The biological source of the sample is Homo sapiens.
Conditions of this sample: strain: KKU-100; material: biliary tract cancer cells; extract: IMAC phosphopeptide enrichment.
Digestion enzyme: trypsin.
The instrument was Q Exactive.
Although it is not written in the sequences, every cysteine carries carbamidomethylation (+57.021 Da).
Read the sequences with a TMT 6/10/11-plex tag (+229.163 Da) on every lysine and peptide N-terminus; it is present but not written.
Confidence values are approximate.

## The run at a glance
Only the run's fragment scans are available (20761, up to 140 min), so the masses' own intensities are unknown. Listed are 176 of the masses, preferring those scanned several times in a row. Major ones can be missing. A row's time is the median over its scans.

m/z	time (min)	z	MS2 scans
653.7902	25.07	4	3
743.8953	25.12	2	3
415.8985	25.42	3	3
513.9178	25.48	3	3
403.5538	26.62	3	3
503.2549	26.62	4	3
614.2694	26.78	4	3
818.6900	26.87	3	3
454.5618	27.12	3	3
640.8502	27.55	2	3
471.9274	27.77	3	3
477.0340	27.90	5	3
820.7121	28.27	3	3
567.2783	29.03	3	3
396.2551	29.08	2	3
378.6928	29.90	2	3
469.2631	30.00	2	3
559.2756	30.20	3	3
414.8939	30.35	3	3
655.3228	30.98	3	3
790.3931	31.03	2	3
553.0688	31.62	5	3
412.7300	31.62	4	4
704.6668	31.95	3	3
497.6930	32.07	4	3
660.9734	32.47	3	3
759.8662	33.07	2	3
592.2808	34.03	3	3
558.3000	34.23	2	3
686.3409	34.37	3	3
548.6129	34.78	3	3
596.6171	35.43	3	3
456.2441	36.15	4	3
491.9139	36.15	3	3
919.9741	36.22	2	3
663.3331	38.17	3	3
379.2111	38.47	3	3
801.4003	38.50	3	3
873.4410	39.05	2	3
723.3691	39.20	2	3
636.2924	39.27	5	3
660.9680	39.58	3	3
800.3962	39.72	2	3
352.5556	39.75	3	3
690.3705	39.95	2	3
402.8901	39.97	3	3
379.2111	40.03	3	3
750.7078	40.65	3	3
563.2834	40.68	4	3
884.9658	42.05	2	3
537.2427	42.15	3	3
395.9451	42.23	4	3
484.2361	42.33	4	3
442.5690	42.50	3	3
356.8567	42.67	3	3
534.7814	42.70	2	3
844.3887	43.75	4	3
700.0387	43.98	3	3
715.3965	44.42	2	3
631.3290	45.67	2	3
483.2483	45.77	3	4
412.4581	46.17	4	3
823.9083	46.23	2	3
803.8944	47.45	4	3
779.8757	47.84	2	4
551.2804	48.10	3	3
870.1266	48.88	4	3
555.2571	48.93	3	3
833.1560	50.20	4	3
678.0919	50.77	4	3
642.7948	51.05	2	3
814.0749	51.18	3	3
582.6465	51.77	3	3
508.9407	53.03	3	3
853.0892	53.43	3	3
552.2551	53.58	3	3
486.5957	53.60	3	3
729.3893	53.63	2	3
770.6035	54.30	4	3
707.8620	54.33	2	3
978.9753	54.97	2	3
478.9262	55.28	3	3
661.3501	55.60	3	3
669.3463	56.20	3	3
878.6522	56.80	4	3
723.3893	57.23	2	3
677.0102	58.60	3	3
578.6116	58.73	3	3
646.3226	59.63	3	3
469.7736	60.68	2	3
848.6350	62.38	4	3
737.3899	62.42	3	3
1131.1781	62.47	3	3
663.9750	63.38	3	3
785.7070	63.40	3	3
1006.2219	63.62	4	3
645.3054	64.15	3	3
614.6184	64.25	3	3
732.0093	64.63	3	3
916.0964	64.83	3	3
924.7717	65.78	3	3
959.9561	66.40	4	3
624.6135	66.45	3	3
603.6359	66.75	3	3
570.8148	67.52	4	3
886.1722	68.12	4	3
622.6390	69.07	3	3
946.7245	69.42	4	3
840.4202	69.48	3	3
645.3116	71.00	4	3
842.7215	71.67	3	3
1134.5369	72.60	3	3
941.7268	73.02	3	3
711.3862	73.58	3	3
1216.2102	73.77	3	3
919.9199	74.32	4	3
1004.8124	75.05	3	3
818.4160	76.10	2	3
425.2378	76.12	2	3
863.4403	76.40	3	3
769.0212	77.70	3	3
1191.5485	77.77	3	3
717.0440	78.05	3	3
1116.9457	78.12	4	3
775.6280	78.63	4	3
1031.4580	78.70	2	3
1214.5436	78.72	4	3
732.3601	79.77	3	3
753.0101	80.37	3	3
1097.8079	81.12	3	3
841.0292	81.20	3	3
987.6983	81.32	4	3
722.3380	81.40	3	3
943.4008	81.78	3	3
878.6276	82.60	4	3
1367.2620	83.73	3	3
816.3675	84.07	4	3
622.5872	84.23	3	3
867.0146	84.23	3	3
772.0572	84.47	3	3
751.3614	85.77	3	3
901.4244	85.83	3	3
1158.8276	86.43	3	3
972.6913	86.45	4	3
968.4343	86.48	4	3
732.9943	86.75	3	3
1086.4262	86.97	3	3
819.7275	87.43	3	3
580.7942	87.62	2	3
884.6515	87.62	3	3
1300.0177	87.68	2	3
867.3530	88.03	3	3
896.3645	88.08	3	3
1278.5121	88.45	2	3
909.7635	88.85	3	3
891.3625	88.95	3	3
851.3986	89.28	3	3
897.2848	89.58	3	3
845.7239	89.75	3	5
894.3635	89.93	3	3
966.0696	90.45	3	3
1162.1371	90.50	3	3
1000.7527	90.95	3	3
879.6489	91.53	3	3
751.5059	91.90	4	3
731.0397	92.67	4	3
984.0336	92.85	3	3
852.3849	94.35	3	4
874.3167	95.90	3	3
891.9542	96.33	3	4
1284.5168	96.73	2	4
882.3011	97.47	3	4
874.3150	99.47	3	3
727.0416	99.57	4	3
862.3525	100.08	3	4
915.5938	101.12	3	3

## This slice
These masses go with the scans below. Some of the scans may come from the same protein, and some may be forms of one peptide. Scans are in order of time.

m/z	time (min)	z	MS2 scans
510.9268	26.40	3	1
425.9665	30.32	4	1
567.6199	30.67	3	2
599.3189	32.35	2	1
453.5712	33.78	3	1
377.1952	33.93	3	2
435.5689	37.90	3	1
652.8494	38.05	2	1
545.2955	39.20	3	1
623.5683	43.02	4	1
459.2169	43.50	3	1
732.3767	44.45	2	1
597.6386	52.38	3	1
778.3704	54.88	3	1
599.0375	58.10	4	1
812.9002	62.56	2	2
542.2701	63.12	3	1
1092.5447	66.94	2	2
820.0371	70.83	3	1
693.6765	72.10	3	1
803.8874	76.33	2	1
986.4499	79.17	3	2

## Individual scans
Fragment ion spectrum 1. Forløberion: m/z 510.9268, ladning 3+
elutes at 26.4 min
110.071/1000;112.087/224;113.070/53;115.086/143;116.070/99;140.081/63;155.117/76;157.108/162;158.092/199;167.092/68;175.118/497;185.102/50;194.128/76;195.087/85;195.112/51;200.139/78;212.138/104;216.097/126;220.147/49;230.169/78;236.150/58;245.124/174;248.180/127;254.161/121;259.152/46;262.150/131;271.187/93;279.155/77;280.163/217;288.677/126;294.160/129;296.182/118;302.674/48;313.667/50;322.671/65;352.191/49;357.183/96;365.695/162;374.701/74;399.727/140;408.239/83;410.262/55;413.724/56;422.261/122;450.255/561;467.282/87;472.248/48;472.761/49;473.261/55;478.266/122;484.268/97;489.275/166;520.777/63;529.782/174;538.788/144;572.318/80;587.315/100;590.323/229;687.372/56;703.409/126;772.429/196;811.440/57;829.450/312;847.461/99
Assignments: none made
Best match: unknown

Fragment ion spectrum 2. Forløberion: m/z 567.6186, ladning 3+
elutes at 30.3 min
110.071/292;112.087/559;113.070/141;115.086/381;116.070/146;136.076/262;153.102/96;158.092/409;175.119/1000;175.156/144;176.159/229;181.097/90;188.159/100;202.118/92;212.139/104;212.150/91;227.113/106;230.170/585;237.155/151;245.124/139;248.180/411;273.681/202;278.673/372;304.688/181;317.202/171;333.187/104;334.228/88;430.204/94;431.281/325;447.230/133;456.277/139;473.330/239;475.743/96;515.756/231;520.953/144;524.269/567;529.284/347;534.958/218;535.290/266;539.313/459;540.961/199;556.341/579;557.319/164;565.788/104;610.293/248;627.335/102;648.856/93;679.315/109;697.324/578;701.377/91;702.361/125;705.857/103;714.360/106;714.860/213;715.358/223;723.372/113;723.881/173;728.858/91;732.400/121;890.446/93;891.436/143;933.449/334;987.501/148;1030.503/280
Assignments:
175.119  y1 +R
333.187  y3 +AS
447.230  y4 +N
610.293  y5 +Y
697.324  y6 +S
475.743  y8²⁺ +PR
524.269  y9²⁺ +P
317.202  b1 +S
237.155  b2²⁺ +R
158.092  y1-NH3
245.124  y2-NH3
430.204  y4-NH3
679.315  y6-H2O
933.449  y8-NH3
1030.503  y9-NH3
515.756  y9-NH3²⁺
565.788  y10-H3PO4²⁺
456.277  b2-NH3
556.341  b3-H3PO4
278.673  b3-H3PO4²⁺
987.501  b6-NH3
534.958  precursor-H3PO4³⁺
112.087  imm. R-NH3
136.076  imm. Y
230.170  whole tag
535.290  precursor-H3PO4³⁺ isotope
Best match: SRT(ph)PPRSYNASR (high)
From: Splicing regulatory glutamine/lysine-rich protein 1 (SREK1, Q8WXA9)

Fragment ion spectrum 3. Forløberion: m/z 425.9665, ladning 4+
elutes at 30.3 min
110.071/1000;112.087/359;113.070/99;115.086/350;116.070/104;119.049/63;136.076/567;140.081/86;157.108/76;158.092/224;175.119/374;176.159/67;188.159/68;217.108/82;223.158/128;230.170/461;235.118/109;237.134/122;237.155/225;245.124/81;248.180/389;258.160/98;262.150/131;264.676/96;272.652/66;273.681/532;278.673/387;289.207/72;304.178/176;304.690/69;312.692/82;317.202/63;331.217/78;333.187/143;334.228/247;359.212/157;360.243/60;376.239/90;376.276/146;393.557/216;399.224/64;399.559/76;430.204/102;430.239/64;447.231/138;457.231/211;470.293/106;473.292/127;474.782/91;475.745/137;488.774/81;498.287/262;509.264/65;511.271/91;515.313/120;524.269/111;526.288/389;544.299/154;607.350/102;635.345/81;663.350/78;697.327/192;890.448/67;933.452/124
The same neutral mass as scan 2, at another charge and at about the same time. Shared peaks include that scan's b1, b2²⁺, y1, y3, y4, y6, y8²⁺ and y9²⁺.
Assignments:
175.119  y1 +R
262.150  y2 +S
333.187  y3 +A
447.231  y4 +N
697.327  y6 +SY
475.745  y8²⁺ +PR
524.269  y9²⁺ +P
317.202  b1 +S
237.155  b2²⁺ +R
157.108  y1-H2O
158.092  y1-NH3
245.124  y2-NH3
430.204  y4-NH3
933.452  y8-NH3
278.673  b3-H3PO4²⁺
289.207  a1
112.087  imm. R-NH3
136.076  imm. Y
230.170  whole tag
Best match: SRT(ph)PPRSYNASR (high)
From: Splicing regulatory glutamine/lysine-rich protein 1 (SREK1, Q8WXA9)

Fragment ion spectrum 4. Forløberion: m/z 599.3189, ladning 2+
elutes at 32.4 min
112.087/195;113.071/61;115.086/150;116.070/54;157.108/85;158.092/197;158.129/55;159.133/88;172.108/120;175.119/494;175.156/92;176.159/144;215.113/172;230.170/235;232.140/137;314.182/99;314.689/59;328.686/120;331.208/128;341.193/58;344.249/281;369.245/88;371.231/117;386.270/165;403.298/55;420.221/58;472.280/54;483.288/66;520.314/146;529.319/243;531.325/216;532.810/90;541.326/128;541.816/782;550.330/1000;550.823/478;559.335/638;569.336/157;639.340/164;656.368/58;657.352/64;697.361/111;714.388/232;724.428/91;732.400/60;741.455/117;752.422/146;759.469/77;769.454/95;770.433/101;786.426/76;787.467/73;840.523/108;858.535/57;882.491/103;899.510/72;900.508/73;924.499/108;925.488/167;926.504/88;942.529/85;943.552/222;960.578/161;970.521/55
Assignments:
175.119  y1 +R
232.140  y2 +G
331.208  y3 +V
531.325  y5 +SI
386.270  b1 +R
157.108  y1-H2O
158.092  y1-NH3
215.113  y2-NH3
314.182  y3-NH3
714.388  y7-H3PO4
483.288  b2-NH3
569.336  b3-H3PO4
656.368  b4-H3PO4
328.686  b4-H3PO4²⁺
769.454  b5-H3PO4
550.330  precursor-H3PO4²⁺
112.087  imm. R-NH3
230.170  whole tag
Best match: RNS(ph)SIVGR (fairly high)
From: Dedicator of cytokinesis protein 7 (DOCK7, Q96N67)

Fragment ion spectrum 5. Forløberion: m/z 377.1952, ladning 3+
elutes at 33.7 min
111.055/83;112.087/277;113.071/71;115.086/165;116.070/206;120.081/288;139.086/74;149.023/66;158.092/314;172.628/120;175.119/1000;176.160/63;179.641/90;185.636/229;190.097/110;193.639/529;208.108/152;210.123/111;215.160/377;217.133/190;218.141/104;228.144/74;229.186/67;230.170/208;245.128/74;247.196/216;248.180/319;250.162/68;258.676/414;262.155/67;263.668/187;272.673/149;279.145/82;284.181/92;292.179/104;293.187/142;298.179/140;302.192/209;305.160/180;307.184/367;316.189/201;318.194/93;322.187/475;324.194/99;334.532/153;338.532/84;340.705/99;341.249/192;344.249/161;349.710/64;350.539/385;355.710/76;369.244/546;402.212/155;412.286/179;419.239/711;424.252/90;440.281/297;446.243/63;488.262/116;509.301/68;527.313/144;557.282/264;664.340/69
Assignments:
175.119  y1 +R
322.187  y2 +F
419.239  y3 +P
210.123  y3²⁺
193.639  b1²⁺ +R
272.673  b3²⁺ +AS
158.092  y1-NH3
305.160  y2-NH3
402.212  y3-NH3
488.262  y4-H3PO4
440.281  b2-NH3
527.313  b3-NH3
263.668  b3-H2O²⁺
307.184  b4-H3PO4²⁺
355.710  b5-H3PO4²⁺
217.133  int. PF-CO
245.128  int. PF
112.087  imm. R-NH3
120.081  imm. F
230.170  whole tag
Best match: RASS(ph)PFR (fairly high)
From: Nucleolar and coiled-body phosphoprotein 1 (NOLC1, Q14978)

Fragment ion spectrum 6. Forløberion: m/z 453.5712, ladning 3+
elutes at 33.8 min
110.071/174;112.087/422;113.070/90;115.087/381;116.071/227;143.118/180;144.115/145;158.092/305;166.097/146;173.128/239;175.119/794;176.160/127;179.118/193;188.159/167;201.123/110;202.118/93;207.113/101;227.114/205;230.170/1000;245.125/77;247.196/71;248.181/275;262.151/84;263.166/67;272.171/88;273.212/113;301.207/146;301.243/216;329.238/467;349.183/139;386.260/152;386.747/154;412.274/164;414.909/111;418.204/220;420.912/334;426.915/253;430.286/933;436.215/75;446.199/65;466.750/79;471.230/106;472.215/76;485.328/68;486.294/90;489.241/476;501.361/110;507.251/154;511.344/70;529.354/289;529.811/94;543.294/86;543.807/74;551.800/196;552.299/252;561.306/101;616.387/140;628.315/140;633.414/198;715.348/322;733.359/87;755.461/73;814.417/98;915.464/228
Assignments:
175.119  y1 +R
262.151  y2 +S
349.183  y3 +S
329.238  b1 +V
430.286  b2 +T
529.354  b3 +V
616.387  b4 +S
386.747  b5²⁺ +R
158.092  y1-NH3
245.125  y2-NH3
418.204  y4-H3PO4
489.241  y5-H3PO4
466.750  y9-H3PO4²⁺
412.274  b2-H2O
511.344  b3-H2O
755.461  b5-NH3
543.807  b9-H3PO4²⁺
301.243  a1
501.361  a3
420.912  precursor-H3PO4³⁺
173.128  int. TV-CO
201.123  int. TV
112.087  imm. R-NH3
230.170  whole tag
Best match: VTVSRAS(ph)SSR (low); else VTVS(ph)RASSSR (very low)
The site of the modification is ambiguous.
From: Lamin-B1 (LMNB1, P20700)

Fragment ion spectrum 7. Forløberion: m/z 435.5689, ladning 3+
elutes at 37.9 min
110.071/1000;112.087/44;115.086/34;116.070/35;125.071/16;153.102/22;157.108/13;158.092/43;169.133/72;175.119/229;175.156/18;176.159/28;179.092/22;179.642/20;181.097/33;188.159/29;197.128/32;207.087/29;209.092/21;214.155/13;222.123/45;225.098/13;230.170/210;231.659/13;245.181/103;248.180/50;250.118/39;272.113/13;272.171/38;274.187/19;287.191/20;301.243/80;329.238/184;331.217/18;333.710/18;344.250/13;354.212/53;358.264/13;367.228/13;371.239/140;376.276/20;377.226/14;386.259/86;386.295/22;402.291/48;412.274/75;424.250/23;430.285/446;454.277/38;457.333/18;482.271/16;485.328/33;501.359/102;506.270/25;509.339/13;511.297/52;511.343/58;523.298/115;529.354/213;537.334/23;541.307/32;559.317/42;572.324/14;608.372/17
Assignments:
175.119  y1 +R
274.187  y2 +V
371.239  y3 +P
329.238  b1 +V
430.285  b2 +T
529.354  b3 +V
333.710  b4²⁺ +H
377.226  b5²⁺ +S
157.108  y1-H2O
158.092  y1-NH3
354.212  y3-NH3
454.277  y4-H3PO4
541.307  y5-H3PO4
412.274  b2-H2O
511.343  b3-H2O
301.243  a1
402.291  a2
501.359  a3
169.133  int. PV-CO
197.128  int. PV
207.087  int. HS-H2O
225.098  int. HS
110.071  imm. H
112.087  imm. R-NH3
230.170  whole tag
Best match: VTVHST(ph)PVR (fairly high)
From: G2 and S phase-expressed protein 1 (GTSE1, Q9NYZ3)

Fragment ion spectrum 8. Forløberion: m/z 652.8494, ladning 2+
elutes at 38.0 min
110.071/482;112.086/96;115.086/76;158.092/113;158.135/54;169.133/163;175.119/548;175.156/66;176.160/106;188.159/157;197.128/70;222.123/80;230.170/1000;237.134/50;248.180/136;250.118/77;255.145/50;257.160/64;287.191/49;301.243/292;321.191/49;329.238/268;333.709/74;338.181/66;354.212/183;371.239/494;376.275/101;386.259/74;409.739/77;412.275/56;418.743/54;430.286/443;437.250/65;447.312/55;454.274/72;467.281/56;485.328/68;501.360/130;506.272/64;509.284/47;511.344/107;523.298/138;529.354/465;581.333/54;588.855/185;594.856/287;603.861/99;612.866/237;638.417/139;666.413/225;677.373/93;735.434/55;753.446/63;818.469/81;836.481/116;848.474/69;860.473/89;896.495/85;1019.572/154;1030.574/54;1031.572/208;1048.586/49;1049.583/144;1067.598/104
Same neutral mass as scan 7, at another charge and at about the same time. Recurring here: that scan's b1, b2, b3, b4²⁺, y1 and y3.
Assignments:
175.119  y1 +R
371.239  y3 +PV
329.238  b1 +V
430.286  b2 +T
529.354  b3 +V
666.413  b4 +H
333.709  b4²⁺
753.446  b5 +S
158.092  y1-NH3
257.160  y2-NH3
354.212  y3-NH3
454.274  y4-H3PO4
412.275  b2-H2O
511.344  b3-H2O
735.434  b5-H2O
836.481  b6-H3PO4
418.743  b6-H3PO4²⁺
301.243  a1
501.360  a3
638.417  a4
603.861  precursor-H3PO4²⁺
169.133  int. PV-CO
197.128  int. PV
237.134  int. VH
338.181  int. TVH
110.071  imm. H
112.086  imm. R-NH3
230.170  whole tag
Best match: VTVHST(ph)PVR (high)
From: G2 and S phase-expressed protein 1 (GTSE1, Q9NYZ3)

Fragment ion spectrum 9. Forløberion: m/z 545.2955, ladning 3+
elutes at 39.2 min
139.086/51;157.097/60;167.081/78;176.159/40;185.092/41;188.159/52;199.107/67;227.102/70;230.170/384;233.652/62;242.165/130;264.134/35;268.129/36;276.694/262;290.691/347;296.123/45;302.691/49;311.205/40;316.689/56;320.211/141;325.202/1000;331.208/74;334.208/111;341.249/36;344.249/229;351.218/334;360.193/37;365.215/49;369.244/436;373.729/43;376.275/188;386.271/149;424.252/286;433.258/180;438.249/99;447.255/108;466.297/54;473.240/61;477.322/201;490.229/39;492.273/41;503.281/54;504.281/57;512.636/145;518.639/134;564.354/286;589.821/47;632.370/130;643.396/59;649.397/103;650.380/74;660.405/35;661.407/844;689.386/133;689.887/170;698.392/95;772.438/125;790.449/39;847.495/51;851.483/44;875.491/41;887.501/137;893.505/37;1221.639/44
Assignments:
376.275  y1 +K
477.322  y2 +T
564.354  y3 +S
661.407  y4 +P
331.208  y4²⁺
790.449  y5 +E
887.501  y6 +P
386.271  b1 +R
242.165  b2²⁺ +P
290.691  b3²⁺ +P
643.396  y4-H2O
772.438  y5-H2O
466.297  b2-NH3
233.652  b2-NH3²⁺
649.397  b4-H3PO4
325.202  b4-H3PO4²⁺
373.729  b5-H3PO4²⁺
875.491  b6-H3PO4
438.249  b6-H3PO4²⁺
512.636  precursor-H3PO4³⁺
157.097  int. PS-CO
167.081  int. PS-H2O
185.092  int. PS
199.107  int. PE-CO
227.102  int. PE
230.170  whole tag
Best match: RPPS(ph)PEPSTK (high)
From: Spectrin beta chain, non-erythrocytic 1 (SPTBN1, Q01082)

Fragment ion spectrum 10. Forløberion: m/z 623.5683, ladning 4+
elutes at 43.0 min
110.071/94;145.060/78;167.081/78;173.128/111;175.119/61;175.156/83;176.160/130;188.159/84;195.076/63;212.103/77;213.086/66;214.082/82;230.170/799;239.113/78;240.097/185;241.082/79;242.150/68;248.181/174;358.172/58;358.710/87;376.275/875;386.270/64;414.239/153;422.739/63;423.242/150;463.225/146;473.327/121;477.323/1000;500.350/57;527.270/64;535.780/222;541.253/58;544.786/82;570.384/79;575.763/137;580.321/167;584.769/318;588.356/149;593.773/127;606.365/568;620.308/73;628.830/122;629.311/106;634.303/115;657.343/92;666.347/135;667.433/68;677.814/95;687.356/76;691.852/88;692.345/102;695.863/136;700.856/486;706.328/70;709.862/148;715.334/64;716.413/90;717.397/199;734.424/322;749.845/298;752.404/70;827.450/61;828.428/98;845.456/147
Assignments:
376.275  y1 +K
477.323  y2 +T
606.365  y3 +E
734.424  y4 +Q
386.270  b1 +R
463.225  b5²⁺
593.773  b8²⁺ +SSS
715.334  b11²⁺ +VSG
588.356  y3-H2O
716.413  y4-H2O
717.397  y4-NH3
358.710  y4-H2O²⁺
845.456  y5-NH3
422.739  y5-H2O²⁺
692.345  b3-NH3
414.239  b5-H3PO4²⁺
541.253  b7-H2O²⁺
544.786  b8-H3PO4²⁺
584.769  b8-H2O²⁺
634.303  b9-H2O²⁺
677.814  b10-H2O²⁺
666.347  b11-H3PO4²⁺
706.328  b11-H2O²⁺
709.862  b12-H3PO4²⁺
749.845  b12-H2O²⁺
145.060  int. SG
242.150  int. LQ
230.170  whole tag
Best match: RRS(ph)TDSSSVSGSLQQETK (low); else RRST(ph)DSSSVSGSLQQETK (very low); else RRSTDSSS(ph)VSGSLQQETK (very low); else RRSTDSS(ph)SVSGSLQQETK (very low)
The site of the modification is ambiguous.
From: Caspase activity and apoptosis inhibitor 1 (CAAP1, Q9H8G2)

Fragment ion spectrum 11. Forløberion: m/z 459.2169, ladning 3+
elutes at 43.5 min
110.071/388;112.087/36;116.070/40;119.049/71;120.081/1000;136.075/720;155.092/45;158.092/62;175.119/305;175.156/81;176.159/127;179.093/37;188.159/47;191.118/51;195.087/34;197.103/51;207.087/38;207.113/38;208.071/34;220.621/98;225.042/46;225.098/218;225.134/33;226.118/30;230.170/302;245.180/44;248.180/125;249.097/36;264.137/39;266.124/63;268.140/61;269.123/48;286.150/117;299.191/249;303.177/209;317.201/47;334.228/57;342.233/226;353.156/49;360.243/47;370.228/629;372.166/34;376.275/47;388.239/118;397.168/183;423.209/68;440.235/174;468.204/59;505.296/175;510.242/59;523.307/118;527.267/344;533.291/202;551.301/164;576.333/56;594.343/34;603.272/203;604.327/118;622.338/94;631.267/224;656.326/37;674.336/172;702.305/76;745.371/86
Assignments:
175.119  y1 +R
303.177  y2 +Q
440.235  y3 +H
220.621  y3²⁺
527.267  y4 +S
264.137  y4²⁺
674.336  y5 +F
745.371  y6 +A
397.168  b1 +S(ph)
468.204  b2 +A
631.267  b3 +Y
702.305  b4 +A
158.092  y1-NH3
286.150  y2-NH3
423.209  y3-NH3
510.242  y4-NH3
656.326  y5-H2O
370.228  b2-H3PO4
533.291  b3-H3PO4
604.327  b4-H3PO4
603.272  a3
197.103  int. SH-CO
207.087  int. SH-H2O
225.098  int. SH
266.124  int. HQ
353.156  int. SHQ
372.166  int. FSH
110.071  imm. H
112.087  imm. R-NH3
120.081  imm. F
136.075  imm. Y
230.170  whole tag
Best match: S(ph)AYAFSHQR (high)
From: Phospholipid-transporting ATPase IC (ATP8B1, O43520)

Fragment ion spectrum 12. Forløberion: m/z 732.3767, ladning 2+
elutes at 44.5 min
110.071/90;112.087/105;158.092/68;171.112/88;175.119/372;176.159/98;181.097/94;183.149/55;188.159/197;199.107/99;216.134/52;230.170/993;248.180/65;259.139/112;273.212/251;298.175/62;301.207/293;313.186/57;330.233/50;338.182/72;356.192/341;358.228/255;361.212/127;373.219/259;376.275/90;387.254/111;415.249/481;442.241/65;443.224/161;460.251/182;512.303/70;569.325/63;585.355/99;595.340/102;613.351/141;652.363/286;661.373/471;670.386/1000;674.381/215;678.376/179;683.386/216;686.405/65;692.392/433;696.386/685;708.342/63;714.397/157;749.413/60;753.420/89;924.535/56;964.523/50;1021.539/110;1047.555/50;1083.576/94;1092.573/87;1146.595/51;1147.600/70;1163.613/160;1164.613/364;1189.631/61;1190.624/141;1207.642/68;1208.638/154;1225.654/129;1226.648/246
Assignments:
175.119  y1 +R
373.219  y3 +PT
460.251  y4 +S
670.386  y6 +PL
301.207  b1 +A
358.228  b2 +G
415.249  b3 +G
512.303  b4 +P
613.351  b5 +T
158.092  y1-NH3
259.139  y2-NH3
356.192  y3-NH3
442.241  y4-H2O
443.224  y4-NH3
753.420  y7-H3PO4
595.340  b5-H2O
696.386  b6-H3PO4
273.212  a1
330.233  a2
387.254  a3
585.355  a5
683.386  precursor-H3PO4²⁺
171.112  int. PT-CO
181.097  int. PT-H2O
199.107  int. PT
298.175  int. PLS
112.087  imm. R-NH3
230.170  whole tag
Best match: AGGPTT(ph)PLSPTR (fairly high)
From: Lamin-B1 (LMNB1, P20700)

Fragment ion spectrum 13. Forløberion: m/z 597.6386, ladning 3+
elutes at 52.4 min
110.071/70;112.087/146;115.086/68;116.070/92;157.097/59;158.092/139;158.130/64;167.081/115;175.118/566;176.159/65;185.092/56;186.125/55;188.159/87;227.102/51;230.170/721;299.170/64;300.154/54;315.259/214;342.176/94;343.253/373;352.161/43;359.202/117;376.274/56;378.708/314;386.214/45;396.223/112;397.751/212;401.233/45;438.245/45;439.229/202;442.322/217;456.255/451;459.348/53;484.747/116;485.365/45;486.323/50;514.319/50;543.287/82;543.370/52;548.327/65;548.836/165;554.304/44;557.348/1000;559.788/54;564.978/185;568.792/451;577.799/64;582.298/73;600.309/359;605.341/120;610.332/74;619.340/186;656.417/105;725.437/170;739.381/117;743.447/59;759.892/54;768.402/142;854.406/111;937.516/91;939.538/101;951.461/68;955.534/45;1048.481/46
Assignments:
175.118  y1 +R
359.202  y3 +PS
456.255  y4 +P
543.287  y5 +S
600.309  y6 +G
378.708  y7²⁺ +R
484.747  y9²⁺ +PD
343.253  b1 +L
442.322  b2 +V
557.348  b3 +D
656.417  b4 +V
158.092  y1-NH3
342.176  y3-NH3
438.245  y4-H2O
439.229  y4-NH3
582.298  y6-H2O
739.381  y7-NH3
854.406  y8-NH3
951.461  y9-NH3
568.792  y11-H3PO4²⁺
725.437  b5-H3PO4
937.516  b7-H3PO4
619.340  b10-H3PO4²⁺
315.259  a1
564.978  precursor-H3PO4³⁺
157.097  int. SP-CO
167.081  int. SP-H2O
185.092  int. SP
112.087  imm. R-NH3
230.170  whole tag
Best match: LVDVS(ph)PDRGSPPSR (high)
From: G2 and S phase-expressed protein 1 (GTSE1, Q9NYZ3)

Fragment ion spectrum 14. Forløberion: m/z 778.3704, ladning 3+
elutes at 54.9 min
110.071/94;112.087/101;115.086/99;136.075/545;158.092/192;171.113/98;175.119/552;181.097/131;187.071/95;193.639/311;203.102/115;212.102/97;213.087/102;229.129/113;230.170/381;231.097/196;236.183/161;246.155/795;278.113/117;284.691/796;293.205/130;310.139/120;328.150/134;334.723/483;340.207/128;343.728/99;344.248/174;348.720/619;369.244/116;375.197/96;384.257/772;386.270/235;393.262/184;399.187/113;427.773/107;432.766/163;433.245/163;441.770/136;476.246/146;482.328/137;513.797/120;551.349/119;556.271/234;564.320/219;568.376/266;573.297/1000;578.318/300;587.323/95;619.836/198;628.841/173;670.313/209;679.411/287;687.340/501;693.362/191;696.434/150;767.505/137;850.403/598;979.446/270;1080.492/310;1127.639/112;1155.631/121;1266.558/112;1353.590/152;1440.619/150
Assignments:
175.119  y1 +R
246.155  y2 +A
375.197  y3 +E
476.246  y4 +T
573.297  y5 +P
687.340  y6 +N
850.403  y7 +Y
979.446  y8 +E
1080.492  y9 +T
1266.558  y11 +GE
1353.590  y12 +S
1440.619  y13 +S
386.270  b1 +R
193.639  b1²⁺
158.092  y1-NH3
229.129  y2-NH3
556.271  y5-NH3
670.313  y6-NH3
482.328  b2-NH3
568.376  b3-H3PO4
284.691  b3-H3PO4²⁺
696.434  b4-H3PO4
348.720  b4-H3PO4²⁺
441.770  b6-H3PO4²⁺
513.797  b8-H3PO4²⁺
1155.631  b9-H3PO4
578.318  b9-H3PO4²⁺
628.841  b10-H3PO4²⁺
693.362  b11-H3PO4²⁺
187.071  int. GE
203.102  int. ET-CO
212.102  int. NP
213.087  int. ET-H2O
231.097  int. ET
278.113  int. YN
310.139  int. PTE-H2O
328.150  int. PTE
399.187  int. PTEA
112.087  imm. R-NH3
136.075  imm. Y
230.170  whole tag
Best match: RIS(ph)QVSSGETEYNPTEAR (high)
From: Neurobeachin-like protein 2 (NBEAL2, Q6ZNJ1)

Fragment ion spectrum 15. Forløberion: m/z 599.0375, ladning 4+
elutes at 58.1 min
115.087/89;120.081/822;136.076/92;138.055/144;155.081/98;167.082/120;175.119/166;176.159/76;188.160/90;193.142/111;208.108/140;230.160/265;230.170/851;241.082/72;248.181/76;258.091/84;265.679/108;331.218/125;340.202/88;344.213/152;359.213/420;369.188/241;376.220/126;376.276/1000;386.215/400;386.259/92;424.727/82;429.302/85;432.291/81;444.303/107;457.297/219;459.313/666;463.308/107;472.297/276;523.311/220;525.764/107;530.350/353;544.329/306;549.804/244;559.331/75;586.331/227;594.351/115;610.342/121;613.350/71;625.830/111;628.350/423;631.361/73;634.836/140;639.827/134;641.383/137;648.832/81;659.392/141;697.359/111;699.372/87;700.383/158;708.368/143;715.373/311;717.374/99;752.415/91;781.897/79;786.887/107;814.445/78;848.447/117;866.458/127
Assignments:
376.276  y1 +K
523.311  y2 +M(ox)
594.351  y3 +A
359.213  b1 +E
472.297  b2 +I
559.331  b3 +S
525.764  b7²⁺
459.313  y2-CH4SO
530.350  y3-CH4SO
659.392  y4-CH4SO
628.350  b4-H3PO4
648.832  b10-H3PO4²⁺
786.887  b12-H3PO4²⁺
331.218  a1
444.303  a2
120.081  imm. F
230.170  whole tag
Best match: EISS(ph)PARPCSFEEAM(ox)K (fairly high)
From: Nuclear factor of activated T-cells 5 (NFAT5, O94916)

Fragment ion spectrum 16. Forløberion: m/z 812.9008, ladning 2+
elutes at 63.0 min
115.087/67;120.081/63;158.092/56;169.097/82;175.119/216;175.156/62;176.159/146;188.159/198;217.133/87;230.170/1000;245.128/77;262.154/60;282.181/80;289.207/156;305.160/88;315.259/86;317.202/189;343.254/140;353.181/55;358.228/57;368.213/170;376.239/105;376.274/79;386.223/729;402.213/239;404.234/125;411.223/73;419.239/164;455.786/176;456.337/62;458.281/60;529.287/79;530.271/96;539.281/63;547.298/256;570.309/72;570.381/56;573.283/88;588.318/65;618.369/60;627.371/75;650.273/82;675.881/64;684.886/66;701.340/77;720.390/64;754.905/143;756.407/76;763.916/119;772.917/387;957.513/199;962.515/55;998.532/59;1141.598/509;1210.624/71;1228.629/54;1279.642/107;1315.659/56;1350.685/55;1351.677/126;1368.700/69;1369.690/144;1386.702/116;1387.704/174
Assignments:
175.119  y1 +R
419.239  y3 +PF
547.298  y4 +Q
957.513  y8
1141.598  y10 +PS
317.202  b1 +S
158.092  y1-NH3
305.160  y2-NH3
402.213  y3-NH3
529.287  y4-H2O
530.271  y4-NH3
1210.624  y11-H3PO4
386.223  b2-H3PO4
570.309  b4-H3PO4
650.273  b4-H2O
289.207  a1
763.916  precursor-H3PO4²⁺
282.181  int. PAL
353.181  int. PSPA
411.223  int. PALE
539.281  int. PALEQ
120.081  imm. F
230.170  whole tag
Best match: SS(ph)PSPALEQPFR (fairly high); else SSPS(ph)PALEQPFR (very low)
The site of the modification is ambiguous.
From: Synergin gamma (SYNRG, Q9UMZ2)

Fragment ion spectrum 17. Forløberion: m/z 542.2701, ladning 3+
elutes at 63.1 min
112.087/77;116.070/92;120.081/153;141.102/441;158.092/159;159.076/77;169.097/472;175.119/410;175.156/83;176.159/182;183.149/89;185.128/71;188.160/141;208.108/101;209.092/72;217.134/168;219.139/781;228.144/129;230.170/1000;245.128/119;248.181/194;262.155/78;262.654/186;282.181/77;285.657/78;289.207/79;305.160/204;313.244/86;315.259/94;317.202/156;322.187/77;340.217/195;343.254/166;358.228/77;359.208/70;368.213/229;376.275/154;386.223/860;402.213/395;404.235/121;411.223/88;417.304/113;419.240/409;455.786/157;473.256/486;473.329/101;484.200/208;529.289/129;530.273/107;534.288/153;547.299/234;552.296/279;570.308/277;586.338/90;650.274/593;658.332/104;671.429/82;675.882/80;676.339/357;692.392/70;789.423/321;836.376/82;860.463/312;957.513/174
Same neutral mass as scan 16, at another charge and at about the same time. Shared peaks include scan 16's b1, y1, y3, y4 and y8.
Assignments:
175.119  y1 +R
322.187  y2 +F
419.240  y3 +P
547.299  y4 +Q
676.339  y5 +E
789.423  y6 +L
860.463  y7 +A
957.513  y8 +P
317.202  b1 +S
484.200  b2 +S(ph)
836.376  b6
158.092  y1-NH3
305.160  y2-NH3
402.213  y3-NH3
529.289  y4-H2O
530.273  y4-NH3
658.332  y5-H2O
386.223  b2-H3PO4
570.308  b4-H3PO4
650.274  b4-H2O
289.207  a1
141.102  int. PA-CO
169.097  int. PA
185.128  int. AL
217.134  int. PF-CO
245.128  int. PF
282.181  int. PAL
411.223  int. PALE
112.087  imm. R-NH3
120.081  imm. F
230.170  whole tag
Best match: SS(ph)PSPALEQPFR (medium); else SSPS(ph)PALEQPFR (very low)
The site of the modification is ambiguous.
From: Synergin gamma (SYNRG, Q9UMZ2)

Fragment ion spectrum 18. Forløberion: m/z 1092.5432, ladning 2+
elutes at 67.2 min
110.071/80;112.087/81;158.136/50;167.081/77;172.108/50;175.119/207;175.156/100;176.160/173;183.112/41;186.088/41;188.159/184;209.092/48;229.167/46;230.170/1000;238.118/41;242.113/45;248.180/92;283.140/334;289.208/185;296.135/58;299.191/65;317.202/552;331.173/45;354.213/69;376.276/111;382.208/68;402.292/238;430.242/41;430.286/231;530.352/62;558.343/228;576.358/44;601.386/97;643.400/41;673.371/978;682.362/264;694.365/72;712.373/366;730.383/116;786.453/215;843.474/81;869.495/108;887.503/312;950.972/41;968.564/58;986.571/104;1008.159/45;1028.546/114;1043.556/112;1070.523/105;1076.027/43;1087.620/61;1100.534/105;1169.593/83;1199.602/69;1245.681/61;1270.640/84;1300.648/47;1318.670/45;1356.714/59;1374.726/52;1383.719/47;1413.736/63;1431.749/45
Assignments:
175.119  y1 +R
317.202  b1 +S
430.286  b2 +I
558.343  b3 +Q
673.371  b4 +D
786.453  b5 +L
887.503  b6 +T
986.571  b7 +V
1087.620  b8 +T
1245.681  b10 +GT
1374.726  b11 +E
331.173  y3-H3PO4
430.242  y4-H3PO4
712.373  y7-H3PO4
1100.534  y11-H3PO4
1199.602  y12-H3PO4
1300.648  y13-H3PO4
1413.736  y14-H3PO4
869.495  b6-H2O
968.564  b7-H2O
1356.714  b11-H2O
289.208  a1
402.292  a2
530.352  a3
1043.556  precursor-H3PO4²⁺
186.088  int. GQ
283.140  int. PGQ
382.208  int. PGQV
112.087  imm. R-NH3
230.170  whole tag
Best match: SIQDLTVTGTEPGQVSS(ph)R (low); else SIQDLTVTGTEPGQVS(ph)SR (low)
The site of the modification is ambiguous.
From: Mitogen-activated protein kinase kinase kinase 7 (MAP3K7, O43318)

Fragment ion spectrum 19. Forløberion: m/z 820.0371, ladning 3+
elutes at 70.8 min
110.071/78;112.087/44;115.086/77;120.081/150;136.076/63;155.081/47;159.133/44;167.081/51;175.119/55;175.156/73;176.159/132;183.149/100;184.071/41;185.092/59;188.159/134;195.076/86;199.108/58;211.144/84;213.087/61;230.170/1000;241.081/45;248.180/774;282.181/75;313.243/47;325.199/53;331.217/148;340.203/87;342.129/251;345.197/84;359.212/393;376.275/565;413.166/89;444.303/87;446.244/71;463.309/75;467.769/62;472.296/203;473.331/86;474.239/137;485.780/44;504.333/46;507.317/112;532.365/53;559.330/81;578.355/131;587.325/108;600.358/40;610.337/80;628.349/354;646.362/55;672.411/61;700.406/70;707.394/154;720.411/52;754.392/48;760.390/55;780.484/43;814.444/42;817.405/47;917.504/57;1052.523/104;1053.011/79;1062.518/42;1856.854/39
Assignments:
376.275  y1 +K
507.317  y2 +M
578.355  y3 +A
707.394  y4 +E
359.212  b1 +E
472.296  b2 +I
559.330  b3 +S
345.197  y4-H2O²⁺
1052.523  y7-H3PO4
817.405  y12-H3PO4²⁺
628.349  b4-H3PO4
331.217  a1
444.303  a2
325.199  int. PAR
112.087  imm. R-NH3
120.081  imm. F
230.170  whole tag
Best match: EISS(ph)PARPCS(ph)FEEAMK at M+1 (fairly high)
From: Nuclear factor of activated T-cells 5 (NFAT5, O94916)

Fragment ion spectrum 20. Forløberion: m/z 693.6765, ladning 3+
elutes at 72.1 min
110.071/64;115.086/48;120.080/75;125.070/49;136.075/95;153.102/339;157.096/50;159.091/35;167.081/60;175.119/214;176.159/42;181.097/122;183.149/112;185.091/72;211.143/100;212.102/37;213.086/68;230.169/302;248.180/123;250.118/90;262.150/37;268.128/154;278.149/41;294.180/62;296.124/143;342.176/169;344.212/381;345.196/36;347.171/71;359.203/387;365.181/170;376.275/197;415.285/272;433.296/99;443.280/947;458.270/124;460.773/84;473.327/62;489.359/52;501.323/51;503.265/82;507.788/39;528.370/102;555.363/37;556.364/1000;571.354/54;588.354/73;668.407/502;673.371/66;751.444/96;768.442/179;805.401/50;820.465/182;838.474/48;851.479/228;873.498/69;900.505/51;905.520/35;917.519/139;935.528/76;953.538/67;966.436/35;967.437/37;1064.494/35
Assignments:
175.119  y1 +R
262.150  y2 +S
359.203  y3 +P
458.270  y4 +V
571.354  y5 +L
668.407  y6 +P
344.212  b1 +N
443.280  b2 +V
556.364  b3 +I
768.442  b5 +PD
342.176  y3-NH3
751.444  y7-H3PO4
838.474  y8-H3PO4
935.528  y9-H3PO4
851.479  b6-H3PO4
415.285  a2
528.370  a3
157.096  int. PS-CO
167.081  int. PS-H2O
183.149  int. IP-CO
185.091  int. PS
211.143  int. IP
213.086  int. PD
230.169  whole tag
Best match: NVIPDT(ph)PPST(ph)PLVPSR (fairly high)
From: A-kinase anchor protein 11 (AKAP11, Q9UKA4)

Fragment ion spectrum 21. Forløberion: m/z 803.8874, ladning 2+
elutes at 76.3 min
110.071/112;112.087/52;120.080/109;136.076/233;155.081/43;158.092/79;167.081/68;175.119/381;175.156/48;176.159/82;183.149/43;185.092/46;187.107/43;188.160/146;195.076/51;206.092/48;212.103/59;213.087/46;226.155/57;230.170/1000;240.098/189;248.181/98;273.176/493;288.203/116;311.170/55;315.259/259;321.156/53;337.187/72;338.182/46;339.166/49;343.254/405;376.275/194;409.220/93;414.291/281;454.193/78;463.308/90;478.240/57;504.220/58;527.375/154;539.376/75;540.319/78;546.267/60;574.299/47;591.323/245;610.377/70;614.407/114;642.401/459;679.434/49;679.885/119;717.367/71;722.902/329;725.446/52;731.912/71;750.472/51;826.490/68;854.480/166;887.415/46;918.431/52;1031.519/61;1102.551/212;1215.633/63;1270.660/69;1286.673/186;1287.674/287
Assignments:
175.119  y1 +R
338.182  y2 +Y
409.220  y3 +A
343.254  b1 +L
414.291  b2 +A
527.375  b3 +L
642.401  b4 +D
158.092  y1-NH3
321.156  y2-NH3
478.240  y4-H3PO4
591.323  y5-H3PO4
854.480  b6-CH4SO
315.259  a1
614.407  a4
112.087  imm. R-NH3
136.076  imm. Y
230.170  whole tag
Best match: LALDM(ox)EIS(ph)AYR (high)
From: Lamin-B1 (LMNB1, P20700)

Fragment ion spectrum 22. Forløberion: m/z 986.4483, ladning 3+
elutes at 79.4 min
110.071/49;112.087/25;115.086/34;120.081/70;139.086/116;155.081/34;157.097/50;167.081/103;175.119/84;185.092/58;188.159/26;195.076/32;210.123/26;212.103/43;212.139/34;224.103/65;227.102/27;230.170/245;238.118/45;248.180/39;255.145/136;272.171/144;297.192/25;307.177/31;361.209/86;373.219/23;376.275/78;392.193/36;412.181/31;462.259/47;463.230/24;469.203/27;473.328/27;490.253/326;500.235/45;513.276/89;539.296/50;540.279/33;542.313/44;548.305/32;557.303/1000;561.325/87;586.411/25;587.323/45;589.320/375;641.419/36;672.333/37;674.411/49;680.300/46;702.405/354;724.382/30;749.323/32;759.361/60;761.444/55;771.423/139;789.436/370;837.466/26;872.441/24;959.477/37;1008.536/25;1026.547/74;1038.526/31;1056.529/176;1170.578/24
Assignments:
175.119  y1 +R
272.171  y2 +P
373.219  y3 +T
557.303  y5 +PS
672.333  y6 +D
759.361  y7 +S
872.441  y8 +L
959.477  y9 +S
1056.529  y10 +P
1170.578  y11 +N
361.209  b1 +M
490.253  b2 +E
589.320  b3 +V
702.405  b4 +L
789.436  b5 +S
255.145  y2-NH3
539.296  y5-H2O
540.279  y5-NH3
1038.526  y10-H2O
771.423  b5-H2O
1026.547  b8-H3PO4
462.259  a2
561.325  a3
674.411  a4
761.444  a5
155.081  int. PG
157.097  int. SP-CO
167.081  int. SP-H2O
185.092  int. SP
212.103  int. NP
500.235  int. PSLSD
112.087  imm. R-NH3
230.170  whole tag
Best match: MEVLSPAS(ph)PGGLS(ph)DGNPSLSDPSTPR (high)
From: Myb/SANT-like DNA-binding domain-containing protein 2 (MSANTD2, Q6P1R3)

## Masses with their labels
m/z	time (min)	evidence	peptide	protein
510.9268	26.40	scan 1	unassigned	-
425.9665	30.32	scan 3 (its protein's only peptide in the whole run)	SRT(ph)PPRSYNASR	SREK1 (rests on one peptide)
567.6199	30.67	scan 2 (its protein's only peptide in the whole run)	SRT(ph)PPRSYNASR	SREK1 (rests on one peptide)
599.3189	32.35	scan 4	RNS(ph)SIVGR	DOCK7
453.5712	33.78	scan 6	VTVSRAS(ph)SSR (site uncertain)	LMNB1
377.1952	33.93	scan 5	RASS(ph)PFR	NOLC1
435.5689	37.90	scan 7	VTVHST(ph)PVR	GTSE1
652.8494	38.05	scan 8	VTVHST(ph)PVR	GTSE1
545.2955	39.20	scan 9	RPPS(ph)PEPSTK	SPTBN1
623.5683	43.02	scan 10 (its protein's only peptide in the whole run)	RRS(ph)TDSSSVSGSLQQETK (site uncertain)	CAAP1 (rests on one peptide)
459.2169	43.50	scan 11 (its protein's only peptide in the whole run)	S(ph)AYAFSHQR	ATP8B1 (rests on one peptide)
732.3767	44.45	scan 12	AGGPTT(ph)PLSPTR	LMNB1
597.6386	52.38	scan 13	LVDVS(ph)PDRGSPPSR	GTSE1
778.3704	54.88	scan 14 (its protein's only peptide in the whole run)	RIS(ph)QVSSGETEYNPTEAR	NBEAL2 (rests on one peptide)
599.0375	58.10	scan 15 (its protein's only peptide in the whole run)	EISS(ph)PARPCSFEEAM(ox)K	NFAT5 (rests on one peptide)
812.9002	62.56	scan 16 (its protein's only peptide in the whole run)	SS(ph)PSPALEQPFR (site uncertain)	SYNRG (rests on one peptide)
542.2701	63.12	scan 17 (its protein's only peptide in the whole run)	SS(ph)PSPALEQPFR (site uncertain)	SYNRG (rests on one peptide)
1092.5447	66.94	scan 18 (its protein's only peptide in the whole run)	SIQDLTVTGTEPGQVSS(ph)R (site uncertain)	MAP3K7 (rests on one peptide)
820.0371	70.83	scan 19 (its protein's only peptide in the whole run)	EISS(ph)PARPCS(ph)FEEAMK at M+1	NFAT5 (rests on one peptide)
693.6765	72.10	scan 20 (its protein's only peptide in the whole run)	NVIPDT(ph)PPST(ph)PLVPSR	AKAP11 (rests on one peptide)
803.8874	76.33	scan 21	LALDM(ox)EIS(ph)AYR	LMNB1
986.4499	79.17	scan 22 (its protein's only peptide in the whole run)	MEVLSPAS(ph)PGGLS(ph)DGNPSLSDPSTPR	MSANTD2 (rests on one peptide)

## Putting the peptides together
- Scans 6, 12 and 21: 3 peptides of Lamin-B1 (LMNB1, P20700). These scans cover residues 15-26, 368-378 and 398-407 of its 586 residues.
- Scans 7, 8 and 13: 2 peptides of G2 and S phase-expressed protein 1 (GTSE1, Q9NYZ3). These scans cover residues 503-511 and 590-603 of its 739 residues.